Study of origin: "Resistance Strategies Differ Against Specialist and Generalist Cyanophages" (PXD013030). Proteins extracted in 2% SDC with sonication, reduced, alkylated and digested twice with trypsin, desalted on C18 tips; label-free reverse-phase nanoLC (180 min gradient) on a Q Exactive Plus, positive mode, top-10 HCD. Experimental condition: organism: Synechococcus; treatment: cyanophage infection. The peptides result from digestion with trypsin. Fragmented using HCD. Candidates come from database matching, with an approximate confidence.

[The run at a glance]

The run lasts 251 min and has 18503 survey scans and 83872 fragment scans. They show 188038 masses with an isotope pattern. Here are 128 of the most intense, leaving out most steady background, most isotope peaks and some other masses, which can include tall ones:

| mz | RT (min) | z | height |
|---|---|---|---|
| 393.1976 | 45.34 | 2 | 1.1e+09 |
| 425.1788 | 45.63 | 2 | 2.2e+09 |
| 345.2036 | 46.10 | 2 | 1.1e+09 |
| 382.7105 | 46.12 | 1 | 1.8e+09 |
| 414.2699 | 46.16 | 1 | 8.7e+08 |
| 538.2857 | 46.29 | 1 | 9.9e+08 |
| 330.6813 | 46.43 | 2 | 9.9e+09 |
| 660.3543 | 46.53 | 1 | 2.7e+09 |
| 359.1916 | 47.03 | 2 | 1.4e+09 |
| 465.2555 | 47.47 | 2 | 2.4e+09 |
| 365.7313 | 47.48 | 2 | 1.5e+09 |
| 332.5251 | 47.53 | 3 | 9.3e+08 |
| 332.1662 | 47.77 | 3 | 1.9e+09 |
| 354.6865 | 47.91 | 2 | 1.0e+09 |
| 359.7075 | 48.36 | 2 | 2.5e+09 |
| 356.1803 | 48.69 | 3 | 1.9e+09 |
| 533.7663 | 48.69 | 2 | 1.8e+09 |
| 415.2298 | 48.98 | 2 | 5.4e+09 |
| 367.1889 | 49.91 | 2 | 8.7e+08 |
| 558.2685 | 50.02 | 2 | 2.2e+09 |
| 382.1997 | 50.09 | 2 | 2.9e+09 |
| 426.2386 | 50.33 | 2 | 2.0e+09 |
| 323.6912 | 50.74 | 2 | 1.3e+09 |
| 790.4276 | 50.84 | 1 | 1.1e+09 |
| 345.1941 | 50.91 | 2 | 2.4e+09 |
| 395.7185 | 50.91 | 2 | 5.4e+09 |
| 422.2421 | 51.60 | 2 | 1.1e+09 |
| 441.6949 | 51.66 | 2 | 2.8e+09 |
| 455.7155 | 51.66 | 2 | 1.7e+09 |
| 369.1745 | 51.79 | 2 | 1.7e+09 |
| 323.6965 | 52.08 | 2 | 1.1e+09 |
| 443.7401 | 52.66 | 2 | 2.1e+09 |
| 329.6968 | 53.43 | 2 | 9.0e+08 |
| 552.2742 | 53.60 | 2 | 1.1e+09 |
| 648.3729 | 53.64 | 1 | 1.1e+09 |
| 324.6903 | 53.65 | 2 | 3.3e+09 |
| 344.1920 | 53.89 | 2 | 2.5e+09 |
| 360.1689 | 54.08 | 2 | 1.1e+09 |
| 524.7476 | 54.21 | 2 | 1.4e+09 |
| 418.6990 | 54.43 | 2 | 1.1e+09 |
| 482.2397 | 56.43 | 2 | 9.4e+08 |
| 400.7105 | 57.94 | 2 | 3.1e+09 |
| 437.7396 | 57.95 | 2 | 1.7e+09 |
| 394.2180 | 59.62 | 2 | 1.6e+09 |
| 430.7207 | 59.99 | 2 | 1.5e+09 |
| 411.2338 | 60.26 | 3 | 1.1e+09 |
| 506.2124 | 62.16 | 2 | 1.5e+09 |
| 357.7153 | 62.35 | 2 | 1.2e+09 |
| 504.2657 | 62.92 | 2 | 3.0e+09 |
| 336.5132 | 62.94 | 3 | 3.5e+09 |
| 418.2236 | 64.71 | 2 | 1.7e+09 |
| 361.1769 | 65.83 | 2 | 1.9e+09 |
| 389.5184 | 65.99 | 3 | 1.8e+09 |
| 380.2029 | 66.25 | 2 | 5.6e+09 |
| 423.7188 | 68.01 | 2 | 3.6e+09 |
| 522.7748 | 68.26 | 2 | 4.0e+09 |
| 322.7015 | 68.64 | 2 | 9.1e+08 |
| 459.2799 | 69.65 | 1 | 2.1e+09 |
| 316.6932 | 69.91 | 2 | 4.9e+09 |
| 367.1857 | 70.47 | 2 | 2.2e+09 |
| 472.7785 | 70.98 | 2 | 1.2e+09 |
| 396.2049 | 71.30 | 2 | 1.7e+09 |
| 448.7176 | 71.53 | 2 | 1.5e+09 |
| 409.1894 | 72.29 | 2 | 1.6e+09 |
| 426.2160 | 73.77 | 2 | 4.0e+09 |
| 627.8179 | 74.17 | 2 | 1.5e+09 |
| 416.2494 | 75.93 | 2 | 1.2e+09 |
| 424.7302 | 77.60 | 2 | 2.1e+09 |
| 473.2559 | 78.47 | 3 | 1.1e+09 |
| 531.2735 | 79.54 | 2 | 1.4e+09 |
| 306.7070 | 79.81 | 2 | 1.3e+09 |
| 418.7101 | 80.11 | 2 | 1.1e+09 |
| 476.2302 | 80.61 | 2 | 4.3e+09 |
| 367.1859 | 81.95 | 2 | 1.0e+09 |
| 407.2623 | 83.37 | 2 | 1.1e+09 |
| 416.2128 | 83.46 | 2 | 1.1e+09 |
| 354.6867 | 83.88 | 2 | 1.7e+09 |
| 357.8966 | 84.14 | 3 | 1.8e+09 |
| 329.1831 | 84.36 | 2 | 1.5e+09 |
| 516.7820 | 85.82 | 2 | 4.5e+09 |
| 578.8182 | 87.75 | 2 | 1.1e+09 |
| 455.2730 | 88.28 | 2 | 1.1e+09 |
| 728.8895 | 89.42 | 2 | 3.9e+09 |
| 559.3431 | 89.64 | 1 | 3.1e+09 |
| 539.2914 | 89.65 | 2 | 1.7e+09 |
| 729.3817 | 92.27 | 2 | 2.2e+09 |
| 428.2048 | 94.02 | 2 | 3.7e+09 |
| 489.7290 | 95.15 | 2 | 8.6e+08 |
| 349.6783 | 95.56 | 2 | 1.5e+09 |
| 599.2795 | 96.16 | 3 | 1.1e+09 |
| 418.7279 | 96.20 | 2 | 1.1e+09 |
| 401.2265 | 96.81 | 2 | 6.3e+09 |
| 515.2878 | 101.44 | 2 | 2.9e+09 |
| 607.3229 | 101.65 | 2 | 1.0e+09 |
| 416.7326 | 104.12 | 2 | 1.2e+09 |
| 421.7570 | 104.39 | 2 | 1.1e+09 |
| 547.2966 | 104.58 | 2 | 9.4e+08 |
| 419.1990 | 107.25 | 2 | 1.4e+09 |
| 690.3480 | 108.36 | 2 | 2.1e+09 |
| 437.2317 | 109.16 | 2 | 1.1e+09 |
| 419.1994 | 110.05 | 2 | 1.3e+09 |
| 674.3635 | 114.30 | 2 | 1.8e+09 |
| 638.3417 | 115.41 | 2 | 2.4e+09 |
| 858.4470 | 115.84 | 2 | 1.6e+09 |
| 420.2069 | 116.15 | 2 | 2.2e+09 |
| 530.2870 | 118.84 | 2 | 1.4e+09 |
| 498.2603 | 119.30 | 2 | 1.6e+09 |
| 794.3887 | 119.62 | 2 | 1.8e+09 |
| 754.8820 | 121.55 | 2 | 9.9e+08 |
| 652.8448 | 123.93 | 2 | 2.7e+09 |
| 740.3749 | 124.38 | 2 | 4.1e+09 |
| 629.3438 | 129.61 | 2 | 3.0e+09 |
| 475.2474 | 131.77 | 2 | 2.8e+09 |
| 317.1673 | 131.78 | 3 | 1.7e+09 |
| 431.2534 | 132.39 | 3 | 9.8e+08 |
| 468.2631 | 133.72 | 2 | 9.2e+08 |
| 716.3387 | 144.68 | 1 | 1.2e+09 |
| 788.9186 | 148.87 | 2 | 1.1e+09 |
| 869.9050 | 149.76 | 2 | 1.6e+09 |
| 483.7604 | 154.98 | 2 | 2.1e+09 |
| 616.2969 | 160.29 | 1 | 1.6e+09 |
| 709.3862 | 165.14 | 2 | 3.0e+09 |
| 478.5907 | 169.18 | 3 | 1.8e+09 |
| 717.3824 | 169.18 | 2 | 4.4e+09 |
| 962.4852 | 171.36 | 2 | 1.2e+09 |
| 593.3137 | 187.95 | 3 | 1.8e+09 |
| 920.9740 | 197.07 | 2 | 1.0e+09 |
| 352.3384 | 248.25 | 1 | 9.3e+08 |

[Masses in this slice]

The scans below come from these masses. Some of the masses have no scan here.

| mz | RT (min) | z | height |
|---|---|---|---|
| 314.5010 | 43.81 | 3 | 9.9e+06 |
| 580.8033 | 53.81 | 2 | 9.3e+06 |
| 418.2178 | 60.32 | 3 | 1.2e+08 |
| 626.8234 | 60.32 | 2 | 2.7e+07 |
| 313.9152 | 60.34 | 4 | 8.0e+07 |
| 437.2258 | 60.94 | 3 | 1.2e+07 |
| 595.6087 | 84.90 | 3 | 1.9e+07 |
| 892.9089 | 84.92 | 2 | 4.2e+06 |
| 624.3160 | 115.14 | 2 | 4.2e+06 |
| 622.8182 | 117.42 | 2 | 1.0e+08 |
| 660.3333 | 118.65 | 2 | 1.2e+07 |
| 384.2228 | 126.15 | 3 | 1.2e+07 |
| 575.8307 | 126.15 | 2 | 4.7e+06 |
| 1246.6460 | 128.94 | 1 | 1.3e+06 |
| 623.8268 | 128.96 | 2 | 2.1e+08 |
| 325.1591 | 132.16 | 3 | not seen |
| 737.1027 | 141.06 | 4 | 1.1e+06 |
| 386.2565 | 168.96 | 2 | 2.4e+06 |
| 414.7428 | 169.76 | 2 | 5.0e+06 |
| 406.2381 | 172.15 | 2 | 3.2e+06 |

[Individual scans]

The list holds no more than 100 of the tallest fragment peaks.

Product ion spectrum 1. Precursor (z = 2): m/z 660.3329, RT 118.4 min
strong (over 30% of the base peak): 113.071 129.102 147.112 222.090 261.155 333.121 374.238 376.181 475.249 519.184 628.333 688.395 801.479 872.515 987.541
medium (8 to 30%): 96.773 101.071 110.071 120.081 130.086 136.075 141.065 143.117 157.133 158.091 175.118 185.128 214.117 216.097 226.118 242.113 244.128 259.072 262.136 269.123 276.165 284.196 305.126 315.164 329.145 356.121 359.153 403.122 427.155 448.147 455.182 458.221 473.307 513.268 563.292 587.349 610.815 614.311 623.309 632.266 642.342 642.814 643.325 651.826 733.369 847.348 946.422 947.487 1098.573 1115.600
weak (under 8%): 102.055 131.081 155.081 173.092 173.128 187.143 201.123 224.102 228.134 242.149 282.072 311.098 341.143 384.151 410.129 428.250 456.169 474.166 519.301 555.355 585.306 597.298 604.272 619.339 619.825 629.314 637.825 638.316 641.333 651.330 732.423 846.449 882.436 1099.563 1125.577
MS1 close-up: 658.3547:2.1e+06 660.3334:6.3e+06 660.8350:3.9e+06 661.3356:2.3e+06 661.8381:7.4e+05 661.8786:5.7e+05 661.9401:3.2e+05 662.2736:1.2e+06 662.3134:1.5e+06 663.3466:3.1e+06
Hits:
#1 [+57.0215]-M[+15.9949]QDAITNVINK	90%
Identified fragments:
101.07 immonium Q
129.10 y1-H2O
130.09 y1-NH3
147.11 y1
157.13 AI-CO internal
185.13 AI internal
214.12 NV internal
216.10 TN internal
228.13 IN internal
244.13 y2-NH3
261.16 y2
269.12 b2-CH4SO
305.13 a2
315.16 TNV internal
333.12 b2
374.24 y3
384.15 b3-CH4SO
428.25 y8-NH3++
448.15 b3
473.31 y4
519.18 b4
587.35 y5
604.27 a5
628.33 p-CH4SO++
632.27 b5
651.33 p-H2O++
688.40 y6
801.48 y7
872.52 y8
946.42 b8
987.54 y9
1098.57 y10-NH3
1115.60 y10

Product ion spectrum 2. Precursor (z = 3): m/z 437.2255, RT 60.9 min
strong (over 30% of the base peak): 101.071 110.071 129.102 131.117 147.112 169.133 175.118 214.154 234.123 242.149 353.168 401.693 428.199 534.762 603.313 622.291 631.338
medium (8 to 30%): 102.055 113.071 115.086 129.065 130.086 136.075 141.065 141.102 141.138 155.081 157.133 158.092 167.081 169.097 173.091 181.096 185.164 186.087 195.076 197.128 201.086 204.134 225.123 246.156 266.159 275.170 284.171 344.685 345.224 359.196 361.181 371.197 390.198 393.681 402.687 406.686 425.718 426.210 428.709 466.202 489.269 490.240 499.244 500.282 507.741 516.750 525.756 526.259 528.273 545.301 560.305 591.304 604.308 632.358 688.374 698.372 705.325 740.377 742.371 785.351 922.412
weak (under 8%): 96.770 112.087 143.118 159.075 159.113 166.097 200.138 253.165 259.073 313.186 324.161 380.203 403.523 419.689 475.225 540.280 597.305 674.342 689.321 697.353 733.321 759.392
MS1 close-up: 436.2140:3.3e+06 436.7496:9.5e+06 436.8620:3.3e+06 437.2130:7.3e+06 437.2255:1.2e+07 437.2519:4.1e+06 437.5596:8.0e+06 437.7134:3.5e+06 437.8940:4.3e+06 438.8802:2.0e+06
Hits:
#1 [+57.0215]-ALAEQHYGVHK	75%
#2 another sequence or form	25%
Identified fragments:
101.07 a1
102.06 immonium E
110.07 immonium H
129.07 b1
129.10 y1-H2O
130.09 y1-NH3
136.08 immonium Y
147.11 y1
214.15 a2
242.15 b2
266.16 y2-H2O
284.17 y2
313.19 b3
426.21 y7-NH3++
466.20 AEQH internal
490.24 y8-H2O++
499.24 y8++
525.76 y9-H2O++
526.26 y9-H2O++ isotope
534.76 y9++
591.30 y10++
740.38 y6

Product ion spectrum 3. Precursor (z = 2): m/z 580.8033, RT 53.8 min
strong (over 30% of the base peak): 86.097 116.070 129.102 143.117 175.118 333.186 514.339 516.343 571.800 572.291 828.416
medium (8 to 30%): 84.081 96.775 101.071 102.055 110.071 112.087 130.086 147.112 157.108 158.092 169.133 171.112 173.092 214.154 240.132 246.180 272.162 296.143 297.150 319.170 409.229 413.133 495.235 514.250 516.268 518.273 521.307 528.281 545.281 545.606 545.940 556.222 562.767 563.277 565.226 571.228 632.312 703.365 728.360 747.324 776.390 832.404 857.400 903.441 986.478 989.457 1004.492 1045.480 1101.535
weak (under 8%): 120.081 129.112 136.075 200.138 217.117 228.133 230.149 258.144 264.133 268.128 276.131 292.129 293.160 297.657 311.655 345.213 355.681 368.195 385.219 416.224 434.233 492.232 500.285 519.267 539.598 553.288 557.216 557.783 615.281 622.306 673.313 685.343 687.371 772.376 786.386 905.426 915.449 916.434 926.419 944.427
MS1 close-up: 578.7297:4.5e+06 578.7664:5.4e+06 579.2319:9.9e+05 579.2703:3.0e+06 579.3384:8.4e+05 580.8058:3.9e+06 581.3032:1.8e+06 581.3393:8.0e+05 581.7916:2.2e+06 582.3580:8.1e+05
Hits:
#1 RVEVAASDSAR	99%
Identified fragments:
102.06 immonium E
112.09 immonium R-NH3
129.11 a1
157.11 y1-H2O
158.09 y1-NH3
175.12 y1
268.13 y5++
333.19 y3
368.20 b3-NH3
385.22 b3
571.80 p-H2O++
572.29 p-NH3++
776.39 y8
828.42 b8
905.43 y9
915.45 b9
986.48 b10
1004.49 y10

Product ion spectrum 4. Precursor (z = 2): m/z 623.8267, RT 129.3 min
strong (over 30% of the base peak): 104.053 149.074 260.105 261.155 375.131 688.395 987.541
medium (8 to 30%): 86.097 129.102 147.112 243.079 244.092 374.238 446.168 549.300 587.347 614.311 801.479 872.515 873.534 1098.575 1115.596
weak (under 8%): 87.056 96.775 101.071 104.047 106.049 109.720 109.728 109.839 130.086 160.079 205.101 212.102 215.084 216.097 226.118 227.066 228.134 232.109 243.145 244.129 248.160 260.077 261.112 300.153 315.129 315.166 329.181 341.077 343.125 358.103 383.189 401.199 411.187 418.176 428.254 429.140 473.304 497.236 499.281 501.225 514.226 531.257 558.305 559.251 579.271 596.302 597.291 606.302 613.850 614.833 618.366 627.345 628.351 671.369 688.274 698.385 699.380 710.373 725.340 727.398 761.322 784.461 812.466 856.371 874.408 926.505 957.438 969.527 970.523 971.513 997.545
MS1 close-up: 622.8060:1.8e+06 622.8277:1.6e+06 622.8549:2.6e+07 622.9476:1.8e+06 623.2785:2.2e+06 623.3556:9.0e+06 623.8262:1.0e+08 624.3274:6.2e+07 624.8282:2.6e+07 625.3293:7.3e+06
Relative to scan 1, the neutral mass is about 73.01 Da lighter. The peaks in common include that scan's y3, y4, y5, y6, y7, y8, y9 and y10. Shifted by that mass: scan 1's b2 to 260.11, b3 to 375.13, b4 to 446.17, b5 to 559.25.
Hits:
#1 MQDAITNVINK	99%
Identified fragments:
86.10 immonium L/I
87.06 immonium N
101.07 immonium Q
104.05 immonium M
129.10 y1-H2O
130.09 y1-NH3
147.11 y1
216.10 TN internal
228.13 IN internal
232.11 a2
243.08 b2-NH3
243.15 y2-H2O
244.09 QD internal
244.13 y2-NH3
260.11 b2
261.16 y2
300.15 DAI internal
315.13 QDA internal
315.17 TNV internal
329.18 ITN internal
358.10 b3-NH3
374.24 y3
375.13 b3
401.20 DAIT internal
418.18 a4
429.14 b4-NH3
446.17 b4
473.30 y4
531.26 a5
549.30 y10-H2O++
558.31 y10++
559.25 b5
587.35 y5
671.37 y6-NH3
688.40 y6
801.48 y7
872.52 y8
969.53 y9-H2O
970.52 y9-NH3
987.54 y9
1098.58 y10-NH3
1115.60 y10

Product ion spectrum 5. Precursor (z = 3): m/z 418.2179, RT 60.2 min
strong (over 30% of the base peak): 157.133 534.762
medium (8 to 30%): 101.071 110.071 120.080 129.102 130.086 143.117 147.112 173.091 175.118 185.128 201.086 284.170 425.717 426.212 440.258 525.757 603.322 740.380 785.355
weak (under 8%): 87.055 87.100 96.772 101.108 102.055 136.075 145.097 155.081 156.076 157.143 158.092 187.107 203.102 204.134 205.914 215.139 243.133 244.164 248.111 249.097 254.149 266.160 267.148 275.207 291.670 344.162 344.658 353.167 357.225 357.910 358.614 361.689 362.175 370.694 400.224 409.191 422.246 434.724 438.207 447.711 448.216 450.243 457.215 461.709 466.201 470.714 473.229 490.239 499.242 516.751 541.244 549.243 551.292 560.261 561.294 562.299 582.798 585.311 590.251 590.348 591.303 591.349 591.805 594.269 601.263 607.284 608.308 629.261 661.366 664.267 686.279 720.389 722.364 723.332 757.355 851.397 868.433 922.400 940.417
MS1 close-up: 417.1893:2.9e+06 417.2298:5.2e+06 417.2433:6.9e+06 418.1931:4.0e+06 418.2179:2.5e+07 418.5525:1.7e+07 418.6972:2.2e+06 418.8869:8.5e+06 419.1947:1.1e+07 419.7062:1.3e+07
Hits:
#1 ALAEQHYGVHK	99%
Identified fragments:
101.07 immonium Q
101.11 immonium K
102.06 immonium E
110.07 immonium H
129.10 y1-H2O
130.09 y1-NH3
136.08 immonium Y
147.11 y1
157.13 a2
173.09 AE-CO internal
185.13 b2
201.09 AE internal
266.16 y2-H2O
284.17 y2
370.69 y6++
422.25 y4-H2O
426.21 y7-NH3++
434.72 y7++
440.26 y4
457.22 HYGV internal
466.20 AEQH internal
490.24 y8-H2O++
499.24 y8++
525.76 y9-H2O++
534.76 y9++
591.30 y10++
591.81 y10++ isotope
603.32 y5
740.38 y6
868.43 y7

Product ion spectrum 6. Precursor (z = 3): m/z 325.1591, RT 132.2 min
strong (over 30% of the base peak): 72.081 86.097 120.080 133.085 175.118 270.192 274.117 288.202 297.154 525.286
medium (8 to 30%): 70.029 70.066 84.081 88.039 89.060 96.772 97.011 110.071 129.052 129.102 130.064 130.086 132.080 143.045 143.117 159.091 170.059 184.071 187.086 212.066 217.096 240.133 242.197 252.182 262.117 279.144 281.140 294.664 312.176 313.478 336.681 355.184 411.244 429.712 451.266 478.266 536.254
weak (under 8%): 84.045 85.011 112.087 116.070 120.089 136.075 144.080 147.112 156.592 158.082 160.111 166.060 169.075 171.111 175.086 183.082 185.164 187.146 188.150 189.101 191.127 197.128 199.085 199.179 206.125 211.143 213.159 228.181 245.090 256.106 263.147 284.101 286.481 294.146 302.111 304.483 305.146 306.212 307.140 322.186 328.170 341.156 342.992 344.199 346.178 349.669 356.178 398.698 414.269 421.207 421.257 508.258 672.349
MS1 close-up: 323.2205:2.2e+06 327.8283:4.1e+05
Hits:
#1 DWFNVHR	99%
Identified fragments:
72.08 immonium V
88.04 a1
110.07 immonium H
112.09 immonium R-NH3
120.08 immonium F
156.59 y2++
159.09 immonium W
175.12 y1
206.13 y3++
263.15 y4++
274.12 a2
284.10 b2-H2O
302.11 b2
312.18 y2
328.17 y5-NH3++
336.68 y5++
411.24 y3
421.21 y6-NH3++
508.26 y4-NH3
525.29 y4
672.35 y5

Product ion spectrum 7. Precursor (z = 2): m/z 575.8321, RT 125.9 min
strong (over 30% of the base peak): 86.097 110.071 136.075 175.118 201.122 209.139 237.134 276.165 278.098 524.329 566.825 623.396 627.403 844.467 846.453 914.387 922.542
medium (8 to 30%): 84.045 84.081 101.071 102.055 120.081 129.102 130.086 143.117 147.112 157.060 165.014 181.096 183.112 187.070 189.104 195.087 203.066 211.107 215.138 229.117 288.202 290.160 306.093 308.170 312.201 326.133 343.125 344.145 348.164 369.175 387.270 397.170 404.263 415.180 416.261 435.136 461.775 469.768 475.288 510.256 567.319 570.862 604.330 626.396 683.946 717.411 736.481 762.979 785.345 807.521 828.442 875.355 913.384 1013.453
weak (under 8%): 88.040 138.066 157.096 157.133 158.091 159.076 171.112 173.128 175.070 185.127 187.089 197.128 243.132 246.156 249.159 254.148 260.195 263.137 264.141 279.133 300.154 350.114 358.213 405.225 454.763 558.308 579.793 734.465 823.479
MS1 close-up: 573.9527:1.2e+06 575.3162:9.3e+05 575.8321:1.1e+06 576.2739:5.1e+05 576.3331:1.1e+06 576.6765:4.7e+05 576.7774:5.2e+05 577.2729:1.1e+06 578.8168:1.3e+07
Hits:
#1 EVDAIVHVIR	99%
Identified fragments:
84.05 immonium E-H2O
86.10 immonium L/I
88.04 immonium D
102.06 a1
110.07 immonium H
158.09 y1-NH3
175.12 y1
201.12 a2
211.11 b2-H2O
229.12 b2
288.20 y2
300.15 DAI internal
312.20 y5++
326.13 b3-H2O
344.15 b3
387.27 y3
397.17 b4-H2O
404.26 y7++
415.18 b4
461.78 y8++
510.26 b5-H2O
524.33 y4
566.83 p-H2O++
567.32 p-NH3++
623.40 y5
736.48 y6
807.52 y7
922.54 y8

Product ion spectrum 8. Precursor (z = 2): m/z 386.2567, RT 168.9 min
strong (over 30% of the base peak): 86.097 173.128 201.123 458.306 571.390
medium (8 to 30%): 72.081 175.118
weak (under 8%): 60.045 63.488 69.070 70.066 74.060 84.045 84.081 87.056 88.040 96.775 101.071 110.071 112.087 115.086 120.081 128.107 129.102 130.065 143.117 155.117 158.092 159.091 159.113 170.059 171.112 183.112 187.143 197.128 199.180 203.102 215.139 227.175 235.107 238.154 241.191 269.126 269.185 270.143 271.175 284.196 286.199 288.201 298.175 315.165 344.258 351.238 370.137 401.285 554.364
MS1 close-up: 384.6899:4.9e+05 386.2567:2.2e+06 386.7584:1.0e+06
Hits:
#1 SLIGLLR	85%
#2 another sequence or form	15%
Identified fragments:
60.05 a1
86.10 immonium L/I
112.09 immonium R-NH3
143.12 IG-CO internal
158.09 y1-NH3
171.11 IG internal
173.13 a2
175.12 y1
183.11 b2-H2O
199.18 LI-CO internal
201.12 b2
227.18 LI internal
271.18 y2-NH3
284.20 LIG internal
286.20 y5++
288.20 y2
401.29 y3
458.31 y4
554.36 y5-NH3
571.39 y5

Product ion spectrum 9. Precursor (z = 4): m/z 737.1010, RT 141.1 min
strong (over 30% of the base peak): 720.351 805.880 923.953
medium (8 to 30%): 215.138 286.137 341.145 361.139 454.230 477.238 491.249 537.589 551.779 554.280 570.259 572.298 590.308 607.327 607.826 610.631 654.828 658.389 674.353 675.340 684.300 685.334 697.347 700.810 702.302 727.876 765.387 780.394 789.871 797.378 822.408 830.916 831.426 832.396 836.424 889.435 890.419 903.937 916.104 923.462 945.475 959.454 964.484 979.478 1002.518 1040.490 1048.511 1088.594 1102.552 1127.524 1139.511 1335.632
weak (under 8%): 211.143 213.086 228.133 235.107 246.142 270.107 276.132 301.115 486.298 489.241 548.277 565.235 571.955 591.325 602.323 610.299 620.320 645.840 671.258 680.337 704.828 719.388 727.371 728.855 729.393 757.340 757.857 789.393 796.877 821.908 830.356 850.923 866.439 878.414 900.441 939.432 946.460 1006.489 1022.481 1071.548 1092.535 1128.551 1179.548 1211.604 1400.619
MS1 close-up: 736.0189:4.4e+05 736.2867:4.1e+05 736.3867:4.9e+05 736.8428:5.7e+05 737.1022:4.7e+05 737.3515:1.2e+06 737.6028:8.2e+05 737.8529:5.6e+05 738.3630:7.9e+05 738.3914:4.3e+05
Hits:
#1 AELEASHLQC[+57.0215]PVPLGSESPLQHNC[+57.0215]SGK	90%
Identified fragments:
537.59 y15+++
565.24 y5
570.26 b10++
700.81 y13++
702.30 y6
796.88 y15-H2O++
797.38 y15-H2O++ isotope
805.88 y15++
830.36 y7
832.40 b23+++
903.94 y17++
979.48 b9
1022.48 y9-H2O
1040.49 y9
1127.52 y10
1139.51 b10
1335.63 b12
1400.62 y13
Probable second peptide in the scan: AYFQQAYIDQAR (2+), giving b2 235.11, y4 489.24, y5 602.32, y6 765.39, y7 836.42, y8 964.48, y9 1092.54

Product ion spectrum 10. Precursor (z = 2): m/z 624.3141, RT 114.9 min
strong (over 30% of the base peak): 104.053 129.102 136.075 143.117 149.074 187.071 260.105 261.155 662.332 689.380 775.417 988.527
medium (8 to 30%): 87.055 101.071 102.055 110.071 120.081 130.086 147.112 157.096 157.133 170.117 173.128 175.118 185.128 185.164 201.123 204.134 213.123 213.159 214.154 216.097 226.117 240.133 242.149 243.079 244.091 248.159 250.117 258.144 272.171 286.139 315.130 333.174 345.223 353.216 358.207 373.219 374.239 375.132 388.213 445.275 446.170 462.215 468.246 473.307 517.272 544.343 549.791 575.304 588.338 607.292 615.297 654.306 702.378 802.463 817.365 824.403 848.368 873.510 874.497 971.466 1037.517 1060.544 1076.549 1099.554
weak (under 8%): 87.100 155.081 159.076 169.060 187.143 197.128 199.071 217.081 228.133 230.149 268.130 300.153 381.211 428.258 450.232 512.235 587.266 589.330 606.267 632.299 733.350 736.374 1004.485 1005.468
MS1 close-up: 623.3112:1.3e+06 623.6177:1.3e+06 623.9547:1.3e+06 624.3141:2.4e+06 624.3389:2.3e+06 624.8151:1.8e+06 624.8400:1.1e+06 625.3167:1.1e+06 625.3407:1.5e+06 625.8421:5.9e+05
Against scan 4, this peptide measures about 0.97 Da heavier. Shared peaks include scan 4's b2, b3, b4, y1, y2, y3 and y4. Moved by the same mass: scan 4's y6 to 689.38, y7 to 802.46, y9 to 988.53.
Hits:
#1 MQDAITN[+0.9840]VINK	99%
Identified fragments:
87.06 immonium N
101.07 immonium Q
104.05 immonium M
129.10 y1-H2O
130.09 y1-NH3
147.11 y1
243.08 b2-NH3
260.11 b2
261.16 y2
300.15 DAI internal
315.13 QDA internal
374.24 y3
375.13 b3
446.17 b4
473.31 y4
549.79 y10-H2O++
588.34 y5
689.38 y6
802.46 y7
988.53 y9
1099.55 y10-NH3

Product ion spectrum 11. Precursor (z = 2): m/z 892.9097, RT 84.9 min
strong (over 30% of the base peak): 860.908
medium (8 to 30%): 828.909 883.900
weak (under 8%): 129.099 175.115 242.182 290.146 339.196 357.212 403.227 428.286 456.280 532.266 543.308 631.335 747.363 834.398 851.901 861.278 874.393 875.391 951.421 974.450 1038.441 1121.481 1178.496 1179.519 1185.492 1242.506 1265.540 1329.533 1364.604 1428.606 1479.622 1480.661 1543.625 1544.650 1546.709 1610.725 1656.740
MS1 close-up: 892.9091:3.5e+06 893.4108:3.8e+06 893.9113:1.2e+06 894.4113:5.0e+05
Hits:
#1 KLDVSGM[+15.9949]SGNTM[+15.9949]EIDR	99%
Identified fragments:
175.12 y1
242.18 b2
290.15 y2
339.20 b3-H2O
357.21 b3
403.23 y3
428.29 a4
456.28 b4
532.27 y4
543.31 b5
747.36 b7
834.40 b8
860.91 p-CH4SO++
874.39 b9-NH3
883.90 p-H2O++
951.42 y8
974.45 y9-CH4SO
1038.44 y9
1121.48 y10-CH4SO
1185.49 y10
1242.51 y11
1265.54 y12-CH4SO
1329.53 y12
1364.60 b13-H2O
1428.61 y13
1479.62 y14-CH4SO
1543.63 y14
1610.73 b15
1656.74 y15

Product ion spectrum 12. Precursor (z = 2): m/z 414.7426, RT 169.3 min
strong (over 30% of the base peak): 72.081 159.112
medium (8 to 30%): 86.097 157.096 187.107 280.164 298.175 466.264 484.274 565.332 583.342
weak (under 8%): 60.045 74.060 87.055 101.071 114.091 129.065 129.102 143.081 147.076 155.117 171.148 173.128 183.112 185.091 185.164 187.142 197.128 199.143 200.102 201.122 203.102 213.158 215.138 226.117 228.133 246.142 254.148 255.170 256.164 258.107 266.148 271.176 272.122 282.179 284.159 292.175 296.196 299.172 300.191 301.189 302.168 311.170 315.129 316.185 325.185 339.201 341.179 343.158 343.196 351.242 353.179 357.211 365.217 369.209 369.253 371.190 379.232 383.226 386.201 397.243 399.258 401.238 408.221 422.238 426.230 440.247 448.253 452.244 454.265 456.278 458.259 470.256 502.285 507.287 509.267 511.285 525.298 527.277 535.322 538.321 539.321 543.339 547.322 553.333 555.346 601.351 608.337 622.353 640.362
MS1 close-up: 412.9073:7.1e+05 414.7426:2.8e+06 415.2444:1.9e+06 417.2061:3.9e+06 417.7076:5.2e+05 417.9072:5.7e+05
Hits: unassigned

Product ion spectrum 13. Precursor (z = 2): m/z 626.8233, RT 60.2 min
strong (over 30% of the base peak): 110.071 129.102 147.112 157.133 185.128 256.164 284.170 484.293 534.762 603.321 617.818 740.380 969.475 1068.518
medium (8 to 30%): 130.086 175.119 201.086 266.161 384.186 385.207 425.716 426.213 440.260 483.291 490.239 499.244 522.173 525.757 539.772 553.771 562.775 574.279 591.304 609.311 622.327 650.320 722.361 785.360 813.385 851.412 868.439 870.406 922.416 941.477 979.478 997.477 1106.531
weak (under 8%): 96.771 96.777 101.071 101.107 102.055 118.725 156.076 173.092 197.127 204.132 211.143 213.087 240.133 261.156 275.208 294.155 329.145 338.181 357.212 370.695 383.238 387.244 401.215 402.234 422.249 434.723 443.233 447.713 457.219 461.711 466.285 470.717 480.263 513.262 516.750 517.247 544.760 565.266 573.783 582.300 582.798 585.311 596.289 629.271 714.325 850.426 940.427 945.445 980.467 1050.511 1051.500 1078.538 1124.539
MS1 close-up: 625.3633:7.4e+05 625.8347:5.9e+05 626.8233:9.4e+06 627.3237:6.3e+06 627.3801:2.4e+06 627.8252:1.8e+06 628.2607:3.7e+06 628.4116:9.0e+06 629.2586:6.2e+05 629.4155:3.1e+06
Same neutral mass as scan 5, in a different charge state and at about the same time. Recurring here: scan 5's y5, y6, y6++, y7, y7++, y8++, y9++ and y10++.
Hits:
#1 ALAEQHYGVHK	99%
Identified fragments:
101.07 immonium Q
101.11 immonium K
102.06 immonium E
110.07 immonium H
129.10 y1-H2O
130.09 y1-NH3
147.11 y1
157.13 a2
173.09 AE-CO internal
185.13 b2
201.09 AE internal
256.16 b3
266.16 y2-H2O
284.17 y2
294.16 GVH internal
329.15 AEQ internal
357.21 a4
370.70 y6++
383.24 y3
385.21 b4
422.25 y4-H2O
426.21 y7-NH3++
434.72 y7++
440.26 y4
457.22 HYGV internal
490.24 y8-H2O++
499.24 y8++
513.26 b5
525.76 y9-H2O++
534.76 y9++
544.76 b10-H2O++
553.77 b10++
582.30 y10-H2O++
591.30 y10++
603.32 y5
617.82 p-H2O++
622.33 a6
650.32 b6
740.38 y6
813.39 b7
851.41 y7-NH3
868.44 y7
870.41 b8
941.48 a9
969.48 b9
979.48 y8-H2O
997.48 y8
1050.51 y9-H2O
1051.50 y9-NH3
1068.52 y9
1078.54 a10
1106.53 b10

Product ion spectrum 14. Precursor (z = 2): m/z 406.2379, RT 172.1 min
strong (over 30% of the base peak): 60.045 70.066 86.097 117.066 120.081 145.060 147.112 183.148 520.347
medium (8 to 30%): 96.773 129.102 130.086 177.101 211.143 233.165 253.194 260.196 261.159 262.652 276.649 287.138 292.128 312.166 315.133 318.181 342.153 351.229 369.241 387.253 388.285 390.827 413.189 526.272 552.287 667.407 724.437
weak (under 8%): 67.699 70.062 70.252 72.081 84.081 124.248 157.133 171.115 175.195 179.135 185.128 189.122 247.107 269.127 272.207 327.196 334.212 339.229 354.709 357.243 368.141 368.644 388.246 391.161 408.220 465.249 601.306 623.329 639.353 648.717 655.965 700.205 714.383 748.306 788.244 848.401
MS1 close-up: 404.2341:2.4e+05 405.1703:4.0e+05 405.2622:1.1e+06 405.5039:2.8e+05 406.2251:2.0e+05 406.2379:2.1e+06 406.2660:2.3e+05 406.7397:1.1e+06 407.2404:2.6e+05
Hits:
#1 SGFLFIK	99%
Identified fragments:
60.05 a1
84.08 immonium K-NH3
86.10 immonium L/I
117.07 a2
120.08 immonium F
129.10 y1-H2O
130.09 y1-NH3
145.06 b2
147.11 y1
233.17 FL-CO internal
260.20 y2
261.16 FL internal
292.13 b3
318.18 GFL internal
334.21 y5++
465.25 GFLF internal
520.35 y4
724.44 y6

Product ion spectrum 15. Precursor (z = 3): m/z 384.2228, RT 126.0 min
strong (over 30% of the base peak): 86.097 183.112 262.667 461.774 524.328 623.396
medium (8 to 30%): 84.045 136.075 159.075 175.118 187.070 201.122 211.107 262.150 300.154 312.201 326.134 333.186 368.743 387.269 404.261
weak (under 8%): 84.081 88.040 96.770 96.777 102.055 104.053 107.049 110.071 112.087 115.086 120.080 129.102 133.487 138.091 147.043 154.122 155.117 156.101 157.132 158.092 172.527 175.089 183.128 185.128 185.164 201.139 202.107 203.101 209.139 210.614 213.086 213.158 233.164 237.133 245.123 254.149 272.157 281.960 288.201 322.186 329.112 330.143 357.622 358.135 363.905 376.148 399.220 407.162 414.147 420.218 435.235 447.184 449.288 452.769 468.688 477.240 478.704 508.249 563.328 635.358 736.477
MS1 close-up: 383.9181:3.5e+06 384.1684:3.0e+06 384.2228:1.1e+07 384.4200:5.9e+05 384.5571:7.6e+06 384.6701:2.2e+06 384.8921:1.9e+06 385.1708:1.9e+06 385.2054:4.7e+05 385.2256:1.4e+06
Same neutral mass as scan 7, at another charge and at about the same time. Shared peaks include scan 7's y2, y3, y4, y5, y5++, y6, y7++ and y8++.
Hits:
#1 EVDAIVHVIR	99%
Identified fragments:
84.05 immonium E-H2O
86.10 immonium L/I
88.04 immonium D
102.06 a1
110.07 immonium H
112.09 immonium R-NH3
157.13 AI-CO internal
158.09 y1-NH3
159.08 DA-CO internal
175.12 y1
185.13 AI internal
185.16 IV-CO internal
187.07 DA internal
201.12 a2
209.14 VH-CO internal
211.11 b2-H2O
213.16 IV internal
237.13 VH internal
262.67 y4++
288.20 y2
300.15 DAI internal
312.20 y5++
326.13 b3-H2O
368.74 y6++
387.27 y3
399.22 VDAI internal
404.26 y7++
449.29 IVHV internal
452.77 y8-H2O++
461.77 y8++
524.33 y4
623.40 y5
736.48 y6

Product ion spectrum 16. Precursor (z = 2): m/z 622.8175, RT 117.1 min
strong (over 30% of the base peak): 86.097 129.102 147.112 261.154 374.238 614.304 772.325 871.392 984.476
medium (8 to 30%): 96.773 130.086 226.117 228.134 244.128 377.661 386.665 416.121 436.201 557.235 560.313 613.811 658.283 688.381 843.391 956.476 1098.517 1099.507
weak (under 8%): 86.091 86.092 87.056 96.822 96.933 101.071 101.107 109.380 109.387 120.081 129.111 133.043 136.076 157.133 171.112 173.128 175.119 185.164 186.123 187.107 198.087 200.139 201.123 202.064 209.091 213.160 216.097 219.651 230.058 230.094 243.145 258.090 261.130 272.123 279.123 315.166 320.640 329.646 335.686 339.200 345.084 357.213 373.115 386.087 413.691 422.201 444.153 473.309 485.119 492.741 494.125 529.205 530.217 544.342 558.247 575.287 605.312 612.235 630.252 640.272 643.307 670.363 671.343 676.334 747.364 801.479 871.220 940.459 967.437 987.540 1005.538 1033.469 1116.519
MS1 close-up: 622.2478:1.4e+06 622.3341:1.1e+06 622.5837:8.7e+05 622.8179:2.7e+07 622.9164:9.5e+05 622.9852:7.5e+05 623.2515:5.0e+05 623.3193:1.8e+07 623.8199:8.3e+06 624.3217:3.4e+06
Hits: unidentified

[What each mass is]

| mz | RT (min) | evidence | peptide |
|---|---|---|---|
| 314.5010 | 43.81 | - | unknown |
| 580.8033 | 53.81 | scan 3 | RVEVAASDSAR |
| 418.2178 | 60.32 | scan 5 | ALAEQHYGVHK |
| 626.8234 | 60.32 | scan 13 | ALAEQHYGVHK |
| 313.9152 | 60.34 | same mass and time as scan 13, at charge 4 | ALAEQHYGVHK |
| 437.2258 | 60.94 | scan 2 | [+57.0215]-ALAEQHYGVHK (uncertain) |
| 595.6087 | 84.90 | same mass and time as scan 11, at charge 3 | KLDVSGM[+15.9949]SGNTM[+15.9949]EIDR |
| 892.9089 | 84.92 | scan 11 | KLDVSGM[+15.9949]SGNTM[+15.9949]EIDR |
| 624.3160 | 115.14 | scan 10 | MQDAITN[+0.9840]VINK |
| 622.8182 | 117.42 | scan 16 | unknown |
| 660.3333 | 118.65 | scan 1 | [+57.0215]-M[+15.9949]QDAITNVINK |
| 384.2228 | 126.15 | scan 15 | EVDAIVHVIR |
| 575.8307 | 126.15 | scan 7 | EVDAIVHVIR |
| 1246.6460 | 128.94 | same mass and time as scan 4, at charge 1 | MQDAITNVINK |
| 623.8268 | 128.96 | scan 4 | MQDAITNVINK |
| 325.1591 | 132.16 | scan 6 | DWFNVHR |
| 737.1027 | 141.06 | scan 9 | AELEASHLQC[+57.0215]PVPLGSESPLQHNC[+57.0215]SGK |
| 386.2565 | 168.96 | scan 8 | SLIGLLR |
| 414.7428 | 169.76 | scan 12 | unknown |
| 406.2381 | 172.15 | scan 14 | SGFLFIK |